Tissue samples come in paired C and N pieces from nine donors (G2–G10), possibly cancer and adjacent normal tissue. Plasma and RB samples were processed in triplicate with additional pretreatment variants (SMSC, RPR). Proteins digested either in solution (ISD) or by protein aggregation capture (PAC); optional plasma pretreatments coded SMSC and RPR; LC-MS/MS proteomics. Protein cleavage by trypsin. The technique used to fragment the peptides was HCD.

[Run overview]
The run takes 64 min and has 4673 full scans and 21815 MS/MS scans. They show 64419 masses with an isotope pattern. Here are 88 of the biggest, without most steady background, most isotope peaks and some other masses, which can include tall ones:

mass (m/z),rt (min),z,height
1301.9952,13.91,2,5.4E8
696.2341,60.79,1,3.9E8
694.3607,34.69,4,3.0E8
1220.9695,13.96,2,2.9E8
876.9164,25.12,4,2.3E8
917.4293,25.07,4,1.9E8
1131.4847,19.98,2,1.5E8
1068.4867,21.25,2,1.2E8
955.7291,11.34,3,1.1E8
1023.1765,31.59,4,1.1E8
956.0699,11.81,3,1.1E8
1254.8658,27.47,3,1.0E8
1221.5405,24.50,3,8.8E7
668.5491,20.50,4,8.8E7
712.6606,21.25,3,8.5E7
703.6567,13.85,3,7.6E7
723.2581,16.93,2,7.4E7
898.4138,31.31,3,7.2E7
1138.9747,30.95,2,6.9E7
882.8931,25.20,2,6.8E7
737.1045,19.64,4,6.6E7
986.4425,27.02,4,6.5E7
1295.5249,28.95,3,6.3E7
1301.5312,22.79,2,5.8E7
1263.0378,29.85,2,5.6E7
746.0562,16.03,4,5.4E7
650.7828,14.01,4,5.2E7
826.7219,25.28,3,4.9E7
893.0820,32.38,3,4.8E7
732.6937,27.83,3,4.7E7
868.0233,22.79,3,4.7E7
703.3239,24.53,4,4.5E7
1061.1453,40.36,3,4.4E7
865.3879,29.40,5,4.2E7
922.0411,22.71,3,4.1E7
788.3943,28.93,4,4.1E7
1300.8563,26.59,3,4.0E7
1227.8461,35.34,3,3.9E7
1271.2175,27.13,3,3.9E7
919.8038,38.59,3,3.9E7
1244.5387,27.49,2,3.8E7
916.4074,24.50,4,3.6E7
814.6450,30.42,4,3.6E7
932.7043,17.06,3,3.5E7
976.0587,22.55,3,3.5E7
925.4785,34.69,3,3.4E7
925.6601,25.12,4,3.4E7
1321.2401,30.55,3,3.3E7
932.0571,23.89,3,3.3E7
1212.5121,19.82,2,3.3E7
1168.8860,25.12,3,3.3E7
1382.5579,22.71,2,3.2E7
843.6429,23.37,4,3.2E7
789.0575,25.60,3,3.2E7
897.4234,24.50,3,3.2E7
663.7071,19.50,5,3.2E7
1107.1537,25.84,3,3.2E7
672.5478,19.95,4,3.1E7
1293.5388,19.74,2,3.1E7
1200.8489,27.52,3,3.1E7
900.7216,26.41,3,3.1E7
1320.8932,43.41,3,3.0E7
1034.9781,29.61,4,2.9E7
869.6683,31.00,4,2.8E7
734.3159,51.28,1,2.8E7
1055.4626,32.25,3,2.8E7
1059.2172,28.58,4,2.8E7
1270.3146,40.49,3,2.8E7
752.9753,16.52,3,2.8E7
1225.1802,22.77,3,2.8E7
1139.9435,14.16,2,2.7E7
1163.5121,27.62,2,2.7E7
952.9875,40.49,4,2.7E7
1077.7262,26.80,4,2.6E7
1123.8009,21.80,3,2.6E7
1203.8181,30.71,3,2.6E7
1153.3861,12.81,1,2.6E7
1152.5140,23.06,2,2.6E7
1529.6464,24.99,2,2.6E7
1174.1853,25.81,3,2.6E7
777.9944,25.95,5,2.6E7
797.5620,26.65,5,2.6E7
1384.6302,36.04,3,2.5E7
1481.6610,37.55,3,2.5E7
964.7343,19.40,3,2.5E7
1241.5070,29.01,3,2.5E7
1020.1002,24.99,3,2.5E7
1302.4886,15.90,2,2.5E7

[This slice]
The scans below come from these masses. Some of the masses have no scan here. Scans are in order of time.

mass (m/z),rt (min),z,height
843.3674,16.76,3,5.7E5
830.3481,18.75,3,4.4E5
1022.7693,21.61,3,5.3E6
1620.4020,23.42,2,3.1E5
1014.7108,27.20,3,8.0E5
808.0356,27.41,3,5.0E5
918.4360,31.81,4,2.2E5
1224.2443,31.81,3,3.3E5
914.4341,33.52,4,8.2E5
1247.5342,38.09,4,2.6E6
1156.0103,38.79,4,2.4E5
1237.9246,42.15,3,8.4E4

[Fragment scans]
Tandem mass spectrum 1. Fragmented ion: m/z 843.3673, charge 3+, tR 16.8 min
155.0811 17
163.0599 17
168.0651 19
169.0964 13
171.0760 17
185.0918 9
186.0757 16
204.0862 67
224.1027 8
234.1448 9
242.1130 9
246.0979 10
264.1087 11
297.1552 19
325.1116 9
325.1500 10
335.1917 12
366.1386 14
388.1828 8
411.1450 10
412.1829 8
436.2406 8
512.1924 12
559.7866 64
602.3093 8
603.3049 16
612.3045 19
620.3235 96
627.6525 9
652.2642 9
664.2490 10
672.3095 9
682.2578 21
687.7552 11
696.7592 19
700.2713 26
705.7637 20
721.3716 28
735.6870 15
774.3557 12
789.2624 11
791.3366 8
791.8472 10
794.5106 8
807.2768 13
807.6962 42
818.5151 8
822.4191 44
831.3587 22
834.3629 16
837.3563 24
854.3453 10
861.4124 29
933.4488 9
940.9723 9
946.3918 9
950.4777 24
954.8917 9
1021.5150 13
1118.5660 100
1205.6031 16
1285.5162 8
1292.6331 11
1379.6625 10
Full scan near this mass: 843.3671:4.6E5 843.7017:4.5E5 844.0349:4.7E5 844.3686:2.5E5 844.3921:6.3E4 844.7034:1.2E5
Proposed peptide: GC(cam)H(ox)M(ox)TSTPGSTSSSPAQTTPSTTSK
Estimated probability: 0.65
Runners-up: other (confidence 0.35)
Annotated peaks: 155.08 is internal-PG; 169.10 is internal-PA; 185.09 is internal-SP; 224.10 is internal-PGS-18; 234.14 is y2; 242.11 is internal-PGS; 297.16 is internal-PAQ; 335.19 is y3; 436.24 is y4; 559.79 is y11^2; 602.31 is y6-18; 603.30 is y12^2; 620.32 is y6; 696.76 is b14-18^2; 705.76 is b14^2; 721.37 is y7; 789.26 is b7-18; 807.28 is b7; 822.42 is y8; 837.36 is p-18^3; 861.41 is y18^2; 933.45 is y9-17; 950.48 is y9; 954.89 is b19^2; 1021.52 is y10; 1118.57 is y11; 1205.60 is y12; 1292.63 is y13; 1379.66 is y14

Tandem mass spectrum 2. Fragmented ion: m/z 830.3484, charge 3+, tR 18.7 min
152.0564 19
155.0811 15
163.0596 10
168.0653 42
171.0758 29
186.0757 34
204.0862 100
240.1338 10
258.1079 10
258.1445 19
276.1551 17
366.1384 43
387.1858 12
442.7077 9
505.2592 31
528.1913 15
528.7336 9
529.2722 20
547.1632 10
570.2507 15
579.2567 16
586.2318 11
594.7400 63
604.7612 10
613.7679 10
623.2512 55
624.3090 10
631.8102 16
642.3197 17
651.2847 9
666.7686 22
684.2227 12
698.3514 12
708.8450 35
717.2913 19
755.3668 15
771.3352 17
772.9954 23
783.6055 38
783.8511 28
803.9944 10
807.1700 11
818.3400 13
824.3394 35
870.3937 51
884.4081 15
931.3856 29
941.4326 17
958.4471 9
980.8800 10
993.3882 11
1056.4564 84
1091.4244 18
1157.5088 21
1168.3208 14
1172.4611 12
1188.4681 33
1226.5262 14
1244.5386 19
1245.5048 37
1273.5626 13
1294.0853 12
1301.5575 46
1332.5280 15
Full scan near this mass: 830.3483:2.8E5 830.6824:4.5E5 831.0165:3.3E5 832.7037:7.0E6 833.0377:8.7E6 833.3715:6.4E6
Proposed peptide: GDLSRPEDADTSGPC(cam)C(cam)EHTQEK
Estimated probability: 0.99
Annotated peaks: 155.08 is internal-GP; 258.11 is internal-QE; 258.14 is a3; 276.16 is y2; 387.19 is y3-17; 505.26 is y4; 528.19 is internal-PEDAD; 528.73 is b10^2; 529.27 is b5; 547.16 is internal-PC(cam)C(cam)E; 570.25 is b11-18^2; 579.26 is b11^2; 586.23 is y9-17^2; 594.74 is y9^2; 613.77 is b12-18^2; 623.25 is y10^2; 624.31 is y5-18; 642.32 is y5; 651.28 is b13^2; 666.77 is y11^2; 684.22 is internal-PC(cam)C(cam)EH; 717.29 is y12^2; 755.37 is b7; 773.00 is y20^3; 824.34 is p-18^3; 870.39 is b8; 931.39 is y7; 941.43 is b9; 980.88 is y17^2; 1056.46 is b10; 1091.42 is y8; 1157.51 is b11; 1188.47 is y9; 1226.53 is b12-18; 1244.54 is b12; 1245.50 is y10; 1273.56 is a13; 1301.56 is b13; 1332.53 is y11

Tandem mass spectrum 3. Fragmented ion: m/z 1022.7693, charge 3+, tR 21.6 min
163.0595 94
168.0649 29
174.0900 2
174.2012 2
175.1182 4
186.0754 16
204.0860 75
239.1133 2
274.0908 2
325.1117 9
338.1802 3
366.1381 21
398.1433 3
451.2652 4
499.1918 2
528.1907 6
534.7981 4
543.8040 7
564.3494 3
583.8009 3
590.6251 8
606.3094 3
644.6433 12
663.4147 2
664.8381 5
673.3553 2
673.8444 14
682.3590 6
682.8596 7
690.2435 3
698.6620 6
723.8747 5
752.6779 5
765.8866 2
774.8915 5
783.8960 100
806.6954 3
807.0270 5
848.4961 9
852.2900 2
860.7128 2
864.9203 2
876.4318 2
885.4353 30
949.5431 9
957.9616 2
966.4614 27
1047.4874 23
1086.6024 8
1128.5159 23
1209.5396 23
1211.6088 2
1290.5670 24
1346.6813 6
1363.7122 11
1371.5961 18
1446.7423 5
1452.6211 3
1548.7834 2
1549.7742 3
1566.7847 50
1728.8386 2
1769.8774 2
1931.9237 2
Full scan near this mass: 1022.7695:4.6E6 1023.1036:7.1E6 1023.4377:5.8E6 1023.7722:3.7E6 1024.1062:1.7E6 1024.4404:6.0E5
Proposed peptide: YN(HexNAc2Hex8)HTGQVIIYR
Estimated probability: 0.90
Annotated peaks: 168.06 is ox HexNAc-2H2O; 175.12 is y1; 186.08 is ox HexNAc-H2O; 204.09 is ox HexNAc; 239.11 is internal-HT; 338.18 is y2; 366.14 is ox HexHexNAc; 398.14 is b3-17; 451.27 is y3; 499.19 is b4-17; 528.19 is ox Hex2HexNAc; 534.80 is y9-18^2; 543.80 is y9^2; 564.35 is y4; 590.63 is Y2^3; 644.64 is Y3^3; 663.41 is y5; 682.36 is Y0^2; 682.86 is Y0^2 iso1; 698.66 is Y4^3; 752.68 is Y5^3; 783.90 is Y1^2; 848.50 is y7; 885.44 is Y2^2; 949.54 is y8; 966.46 is Y3^2; 1047.49 is Y4^2; 1086.60 is y9; 1128.52 is Y5^2; 1363.71 is Y0; 1566.78 is Y1; 1769.88 is Y2; 1931.92 is Y3

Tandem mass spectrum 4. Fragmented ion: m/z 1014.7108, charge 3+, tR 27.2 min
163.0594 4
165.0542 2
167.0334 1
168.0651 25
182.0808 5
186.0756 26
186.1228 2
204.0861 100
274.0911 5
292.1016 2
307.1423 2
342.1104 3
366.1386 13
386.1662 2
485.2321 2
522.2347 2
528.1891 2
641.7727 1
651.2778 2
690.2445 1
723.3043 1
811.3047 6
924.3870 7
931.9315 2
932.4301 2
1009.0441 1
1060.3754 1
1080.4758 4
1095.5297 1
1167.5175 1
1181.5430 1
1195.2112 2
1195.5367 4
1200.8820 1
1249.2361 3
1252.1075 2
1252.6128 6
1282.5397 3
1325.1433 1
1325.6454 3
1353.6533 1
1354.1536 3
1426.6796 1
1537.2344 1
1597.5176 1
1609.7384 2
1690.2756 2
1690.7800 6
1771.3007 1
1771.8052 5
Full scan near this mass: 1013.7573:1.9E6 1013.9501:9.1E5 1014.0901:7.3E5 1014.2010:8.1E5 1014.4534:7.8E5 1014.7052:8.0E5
Proposed peptide: VNDGVC(cam)DC(cam)C(cam)DGTDEYN(deam)SGVIC(cam)ENTC(cam)K
Estimated probability: 0.90
Annotated peaks: 186.12 is a2; 307.14 is y2; 386.17 is b4; 485.23 is b5; 522.23 is y4; 641.77 is y11^2; 651.28 is y5; 723.30 is y12^2; 811.30 is y6; 924.39 is y7; 1009.04 is p-17^3; 1080.48 is y9; 1167.52 is y10; 1282.54 is y11; 1597.52 is b14

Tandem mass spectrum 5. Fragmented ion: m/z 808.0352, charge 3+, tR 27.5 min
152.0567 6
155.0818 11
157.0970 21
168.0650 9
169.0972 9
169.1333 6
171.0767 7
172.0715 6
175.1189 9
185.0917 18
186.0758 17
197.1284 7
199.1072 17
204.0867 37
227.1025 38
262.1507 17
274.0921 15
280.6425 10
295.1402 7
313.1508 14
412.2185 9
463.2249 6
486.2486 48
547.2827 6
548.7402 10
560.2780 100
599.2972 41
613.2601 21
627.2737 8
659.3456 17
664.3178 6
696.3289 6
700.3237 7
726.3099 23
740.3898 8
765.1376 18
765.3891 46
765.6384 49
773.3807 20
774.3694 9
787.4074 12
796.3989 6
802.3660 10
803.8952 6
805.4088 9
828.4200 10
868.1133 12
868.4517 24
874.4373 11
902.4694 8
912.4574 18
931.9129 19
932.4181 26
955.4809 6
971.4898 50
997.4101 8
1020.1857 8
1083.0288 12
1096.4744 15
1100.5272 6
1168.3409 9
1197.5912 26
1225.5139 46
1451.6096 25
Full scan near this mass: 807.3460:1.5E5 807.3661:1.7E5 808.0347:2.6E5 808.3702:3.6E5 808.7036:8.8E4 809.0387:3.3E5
Proposed peptide: SPADELSHC(cam)VEPEPSQVPGGSSR
Estimated probability: 0.99
Annotated peaks: 155.08 is internal-PG; 157.10 is a2; 169.10 is internal-PA; 169.13 is internal-VP-28; 175.12 is y1; 185.09 is b2; 197.13 is internal-VP; 199.11 is internal-EP-28; 227.10 is internal-EP; 262.15 is y2; 280.64 is y6^2; 295.14 is internal-PSQ-18; 313.15 is internal-PSQ; 412.22 is internal-PSQV; 463.22 is y5; 486.25 is y10^2; 548.74 is b10^2; 560.28 is y6; 599.30 is y12^2; 613.26 is b11^2; 659.35 is y7; 726.31 is b13^2; 787.41 is y8; 802.37 is p-17^3; 874.44 is y9; 931.91 is b17^2; 932.42 is b17^2 iso1; 971.49 is y10; 997.41 is b9; 1096.47 is b10; 1100.53 is y11; 1197.59 is y12; 1225.51 is b11; 1451.61 is b13

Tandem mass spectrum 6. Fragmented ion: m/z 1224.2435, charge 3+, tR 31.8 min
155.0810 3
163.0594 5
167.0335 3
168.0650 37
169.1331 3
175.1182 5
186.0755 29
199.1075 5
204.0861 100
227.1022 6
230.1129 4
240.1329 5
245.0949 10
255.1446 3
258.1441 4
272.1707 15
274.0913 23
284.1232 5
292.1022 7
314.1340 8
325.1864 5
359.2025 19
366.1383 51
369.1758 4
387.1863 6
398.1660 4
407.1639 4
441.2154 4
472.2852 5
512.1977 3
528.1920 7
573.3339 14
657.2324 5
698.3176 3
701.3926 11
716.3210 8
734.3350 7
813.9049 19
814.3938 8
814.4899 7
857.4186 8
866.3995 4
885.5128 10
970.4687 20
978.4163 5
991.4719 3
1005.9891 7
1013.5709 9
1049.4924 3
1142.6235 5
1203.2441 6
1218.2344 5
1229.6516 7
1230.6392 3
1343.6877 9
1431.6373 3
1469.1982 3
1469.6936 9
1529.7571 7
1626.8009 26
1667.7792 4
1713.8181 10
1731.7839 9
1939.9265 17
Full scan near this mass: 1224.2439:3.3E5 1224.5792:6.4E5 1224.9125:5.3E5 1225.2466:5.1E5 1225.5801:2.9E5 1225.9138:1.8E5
Proposed peptide: EKEPSYPM(ox)PVQETQAPESPGENSEQALQTLSPR
Estimated probability: 0.99
Annotated peaks: 155.08 is internal-PG; 175.12 is y1; 199.11 is internal-EP-28; 227.10 is internal-EP; 230.11 is internal-TQ; 240.13 is b2-18; 245.09 is internal-PM(ox); 255.14 is y2-17; 258.14 is b2; 272.17 is y2; 284.12 is internal-PGE; 314.13 is internal-EPS; 325.19 is internal-PVQ; 359.20 is y3; 369.18 is b3-18; 387.19 is b3; 398.17 is internal-PGEN; 441.22 is internal-PM(ox)PV; 472.29 is y4; 573.33 is y5; 698.32 is internal-PM(ox)PVQE; 701.39 is y6; 716.32 is b12^2; 734.34 is b6; 813.90 is y15^2; 857.42 is y16^2; 866.40 is b15^2; 885.51 is y8; 970.47 is y18^2; 978.42 is b8; 1005.99 is y19^2; 1013.57 is y9; 1142.62 is y10; 1218.23 is p-18^3; 1229.65 is y11; 1343.69 is y12; 1431.64 is b12; 1469.20 is y27^2; 1469.69 is y27^2 iso1; 1529.76 is y14; 1626.80 is y15; 1667.78 is b15-64; 1713.82 is y16; 1731.78 is b15; 1939.93 is y18

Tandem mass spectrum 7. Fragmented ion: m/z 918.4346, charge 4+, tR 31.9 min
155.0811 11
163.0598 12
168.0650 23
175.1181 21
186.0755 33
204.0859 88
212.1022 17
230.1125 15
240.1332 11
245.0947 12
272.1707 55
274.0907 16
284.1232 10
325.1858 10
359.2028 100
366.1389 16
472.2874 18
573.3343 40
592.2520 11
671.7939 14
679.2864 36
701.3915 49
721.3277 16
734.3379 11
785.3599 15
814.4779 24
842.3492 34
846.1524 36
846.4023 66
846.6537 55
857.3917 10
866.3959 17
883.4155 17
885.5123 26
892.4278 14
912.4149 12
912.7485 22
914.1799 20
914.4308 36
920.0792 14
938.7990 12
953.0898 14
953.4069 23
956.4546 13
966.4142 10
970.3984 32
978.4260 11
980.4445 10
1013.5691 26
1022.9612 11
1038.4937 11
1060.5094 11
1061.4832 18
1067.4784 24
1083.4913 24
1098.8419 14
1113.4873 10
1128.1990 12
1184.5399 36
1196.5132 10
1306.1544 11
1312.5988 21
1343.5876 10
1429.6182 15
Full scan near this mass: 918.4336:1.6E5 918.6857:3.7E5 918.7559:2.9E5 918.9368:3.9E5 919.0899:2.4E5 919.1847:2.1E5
Same neutral mass as scan 6, at another charge and at about the same time. The peaks in common include scan 6's y1, y2, y3, y4, y5, y6, y8 and y9.
Proposed peptide: EKEPSYPM(ox)PVQETQAPESPGENSEQALQTLSPR
Estimated probability: 0.90
Annotated peaks: 175.12 is y1; 240.13 is b2-18; 272.17 is y2; 284.12 is internal-PGE; 325.19 is internal-PVQ; 359.20 is y3; 472.29 is y4; 573.33 is y5; 701.39 is y6; 734.34 is b6; 814.48 is y7; 857.39 is b15-18^2; 866.40 is b15^2; 885.51 is y8; 914.18 is p-17^4; 914.43 is p-17^4 iso1; 978.43 is b8; 1013.57 is y9; 1022.96 is b18^2

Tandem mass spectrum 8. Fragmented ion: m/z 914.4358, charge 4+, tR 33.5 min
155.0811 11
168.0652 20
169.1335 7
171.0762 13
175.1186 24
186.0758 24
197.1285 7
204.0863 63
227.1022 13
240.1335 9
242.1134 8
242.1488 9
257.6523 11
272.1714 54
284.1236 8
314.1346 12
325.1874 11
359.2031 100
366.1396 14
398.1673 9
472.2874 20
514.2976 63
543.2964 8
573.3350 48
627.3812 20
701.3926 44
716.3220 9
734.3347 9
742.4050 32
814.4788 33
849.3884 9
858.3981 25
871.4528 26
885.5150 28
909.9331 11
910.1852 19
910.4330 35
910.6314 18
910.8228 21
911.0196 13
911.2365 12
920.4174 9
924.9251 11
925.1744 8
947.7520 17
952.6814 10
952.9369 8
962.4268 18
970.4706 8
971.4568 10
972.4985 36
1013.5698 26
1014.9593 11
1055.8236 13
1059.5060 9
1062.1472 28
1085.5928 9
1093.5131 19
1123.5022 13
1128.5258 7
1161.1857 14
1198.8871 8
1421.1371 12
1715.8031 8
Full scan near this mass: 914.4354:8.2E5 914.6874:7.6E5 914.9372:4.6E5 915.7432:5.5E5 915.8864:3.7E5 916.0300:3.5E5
Relative to scan 6, the neutral mass is about 15.99 Da lighter. Recurring here: that scan's y2, y3, y4, y5, y6, y8, y9 and y18^2. Shifted by that mass, divided by the ion's charge: scan 6's b8 to 962.43, b15 to 1715.80, b15^2 to 858.40.
Proposed peptide: EKEPSYPMPVQETQAPESPGENSEQALQTLSPR
Estimated probability: 0.90
Annotated peaks: 155.08 is internal-PG; 169.13 is internal-PV-28; 175.12 is y1; 197.13 is internal-PV; 227.10 is internal-EP; 240.13 is b2-18; 242.11 is internal-SPG; 242.15 is internal-LQ; 272.17 is y2; 284.12 is internal-PGE; 314.13 is internal-EPS; 325.19 is internal-PVQ; 359.20 is y3; 398.17 is internal-PGEN; 472.29 is y4; 573.34 is y5; 701.39 is y6; 716.32 is b6-18; 734.33 is b6; 814.48 is y7; 849.39 is b15-18^2; 858.40 is b15^2; 885.52 is y8; 909.93 is p-18^4; 910.19 is p-17^4; 910.43 is p-17^4 iso1; 962.43 is b8; 970.47 is y18^2; 1013.57 is y9; 1014.96 is b18^2; 1421.14 is b26^2; 1715.80 is b15

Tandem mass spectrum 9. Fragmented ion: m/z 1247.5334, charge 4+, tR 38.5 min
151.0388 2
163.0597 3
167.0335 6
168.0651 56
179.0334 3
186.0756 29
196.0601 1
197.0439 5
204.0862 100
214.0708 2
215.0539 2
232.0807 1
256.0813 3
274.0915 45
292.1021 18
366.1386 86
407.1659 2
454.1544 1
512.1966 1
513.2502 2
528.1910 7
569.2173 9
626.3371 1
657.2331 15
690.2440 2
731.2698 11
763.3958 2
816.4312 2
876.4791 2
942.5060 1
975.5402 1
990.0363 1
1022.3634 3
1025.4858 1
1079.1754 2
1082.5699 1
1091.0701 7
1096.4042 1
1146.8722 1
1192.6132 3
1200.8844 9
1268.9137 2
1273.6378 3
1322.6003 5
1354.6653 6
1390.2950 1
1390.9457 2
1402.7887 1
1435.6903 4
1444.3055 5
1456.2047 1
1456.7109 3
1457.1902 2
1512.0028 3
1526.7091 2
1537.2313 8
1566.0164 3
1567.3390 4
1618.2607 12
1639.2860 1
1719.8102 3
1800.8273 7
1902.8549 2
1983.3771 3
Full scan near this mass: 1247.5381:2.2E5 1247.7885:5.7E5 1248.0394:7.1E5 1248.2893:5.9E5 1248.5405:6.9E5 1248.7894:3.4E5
Proposed peptide: NSFN(HexNAc5Hex6Fuc1NeuAc3)ISNLLVLHLSHNR isolated at M+2
Estimated probability: 0.90
Annotated peaks: 168.07 is ox HexNAc-2H2O; 186.08 is ox HexNAc-H2O; 204.09 is ox HexNAc; 274.09 is ox NeuAc-H2O; 292.10 is ox NeuAc; 366.14 is ox HexHexNAc; 512.20 is ox HexHexNAcFuc; 513.25 is y4; 528.19 is ox Hex2HexNAc; 626.34 is y5; 657.23 is ox HexHexNAcNeuAc; 763.40 is y6; 876.48 is y7; 975.54 is y8; 1091.07 is Y1^2; 1192.61 is Y2^2; 1273.64 is Y3^2; 1354.67 is Y4^2; 1402.79 is y12; 1435.69 is Y5^2

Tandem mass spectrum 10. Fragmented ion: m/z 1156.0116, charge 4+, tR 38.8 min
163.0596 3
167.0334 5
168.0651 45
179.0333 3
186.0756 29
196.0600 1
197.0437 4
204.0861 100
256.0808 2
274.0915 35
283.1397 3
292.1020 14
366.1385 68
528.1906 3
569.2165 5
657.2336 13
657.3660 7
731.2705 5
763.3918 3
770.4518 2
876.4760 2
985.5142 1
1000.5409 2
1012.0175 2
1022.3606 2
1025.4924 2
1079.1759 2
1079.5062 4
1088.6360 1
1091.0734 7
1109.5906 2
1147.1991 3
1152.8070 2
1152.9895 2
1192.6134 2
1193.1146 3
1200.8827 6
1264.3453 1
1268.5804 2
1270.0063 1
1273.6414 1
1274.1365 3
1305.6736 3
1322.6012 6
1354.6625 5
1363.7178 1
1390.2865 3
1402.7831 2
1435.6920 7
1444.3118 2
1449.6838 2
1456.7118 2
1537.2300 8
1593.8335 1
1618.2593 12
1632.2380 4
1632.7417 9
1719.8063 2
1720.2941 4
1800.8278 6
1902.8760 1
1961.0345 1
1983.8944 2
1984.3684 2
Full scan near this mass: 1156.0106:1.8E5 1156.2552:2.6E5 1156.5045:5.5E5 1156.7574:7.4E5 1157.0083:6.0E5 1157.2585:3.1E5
Proposed peptide: NSFNISNLLVLHLSHNR, glycosylated (about 2642 Da of glycan, composition uncertain), taking the precursor as the M+1 isotope peak
Estimated probability: 0.90
Annotated peaks: 168.07 is ox HexNAc-2H2O; 186.08 is ox HexNAc-H2O; 204.09 is ox HexNAc; 274.09 is ox NeuAc-H2O; 292.10 is ox NeuAc; 366.14 is ox HexHexNAc; 528.19 is ox Hex2HexNAc; 657.23 is ox HexHexNAcNeuAc; 763.39 is y6; 876.48 is y7; 985.51 is b9-18; 1088.64 is y9; 1091.07 is Y1^2; 1192.61 is Y2^2; 1193.11 is Y2^2 iso1; 1273.64 is Y3^2; 1274.14 is Y3^2 iso1; 1354.66 is Y4^2; 1402.78 is y12; 1435.69 is Y5^2

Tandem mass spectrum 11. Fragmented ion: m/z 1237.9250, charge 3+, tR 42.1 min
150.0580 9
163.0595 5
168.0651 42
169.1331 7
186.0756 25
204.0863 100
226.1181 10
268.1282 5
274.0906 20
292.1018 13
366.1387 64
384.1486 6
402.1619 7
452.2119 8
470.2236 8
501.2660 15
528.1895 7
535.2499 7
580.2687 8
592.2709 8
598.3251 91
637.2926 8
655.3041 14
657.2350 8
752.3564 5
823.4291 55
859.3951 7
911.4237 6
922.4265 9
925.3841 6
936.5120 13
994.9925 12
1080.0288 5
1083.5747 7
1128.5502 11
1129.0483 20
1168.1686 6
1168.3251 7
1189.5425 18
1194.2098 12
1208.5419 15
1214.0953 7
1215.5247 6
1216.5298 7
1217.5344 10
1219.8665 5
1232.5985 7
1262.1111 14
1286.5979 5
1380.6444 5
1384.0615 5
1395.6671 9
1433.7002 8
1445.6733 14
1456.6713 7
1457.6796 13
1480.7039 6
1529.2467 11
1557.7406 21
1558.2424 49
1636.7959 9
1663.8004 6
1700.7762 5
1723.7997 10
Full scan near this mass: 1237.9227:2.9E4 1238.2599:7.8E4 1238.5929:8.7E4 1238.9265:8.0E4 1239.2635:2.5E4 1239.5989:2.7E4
Proposed peptide: TGDAGPVGPP(ox)GPP(ox)GPP(ox)GPP(ox)GPPSAGFDFSFLPQPPQEK
Estimated probability: 0.35
Runners-up: other (confidence 0.65)
Annotated peaks: 226.12 is internal-AGP; 268.13 is internal-GPP(ox); 384.15 is b5-18; 402.16 is b5; 452.21 is internal-PPQE; 501.27 is y4; 535.25 is internal-PP(ox)GPP(ox)G; 580.27 is b7-18; 598.33 is y5; 637.29 is b8-18; 655.30 is b8; 752.36 is b9; 823.43 is y7; 922.43 is b11; 936.51 is y8; 994.99 is y18^2; 1080.03 is y20^2; 1083.57 is y9; 1128.55 is y21^2; 1129.05 is y21^2 iso1; 1189.54 is b14; 1262.11 is y24^2; 1286.60 is b15; 1395.67 is y27^2; 1456.67 is b17; 1480.70 is y29^2; 1529.25 is y30^2; 1557.74 is y31^2; 1558.24 is y31^2 iso1; 1636.80 is y14; 1723.80 is b20

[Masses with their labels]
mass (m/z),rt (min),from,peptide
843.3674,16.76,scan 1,GC(cam)H(ox)M(ox)TSTPGSTSSSPAQTTPSTTSK (uncertain)
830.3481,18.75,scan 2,GDLSRPEDADTSGPC(cam)C(cam)EHTQEK
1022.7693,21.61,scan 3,YN(HexNAc2Hex8)HTGQVIIYR
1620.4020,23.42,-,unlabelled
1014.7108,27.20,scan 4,VNDGVC(cam)DC(cam)C(cam)DGTDEYN(deam)SGVIC(cam)ENTC(cam)K
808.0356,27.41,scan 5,SPADELSHC(cam)VEPEPSQVPGGSSR
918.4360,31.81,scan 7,EKEPSYPM(ox)PVQETQAPESPGENSEQALQTLSPR
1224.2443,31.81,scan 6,EKEPSYPM(ox)PVQETQAPESPGENSEQALQTLSPR
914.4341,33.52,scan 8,EKEPSYPMPVQETQAPESPGENSEQALQTLSPR
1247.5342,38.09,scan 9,NSFN(HexNAc5Hex6Fuc1NeuAc3)ISNLLVLHLSHNR isolated at M+2
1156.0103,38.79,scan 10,"NSFNISNLLVLHLSHNR plus an N-glycan near 2642 Da; its composition is open, taking the precursor as the M+1 isotope peak"
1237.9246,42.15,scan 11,TGDAGPVGPP(ox)GPP(ox)GPP(ox)GPP(ox)GPPSAGFDFSFLPQPPQEK (only a guess)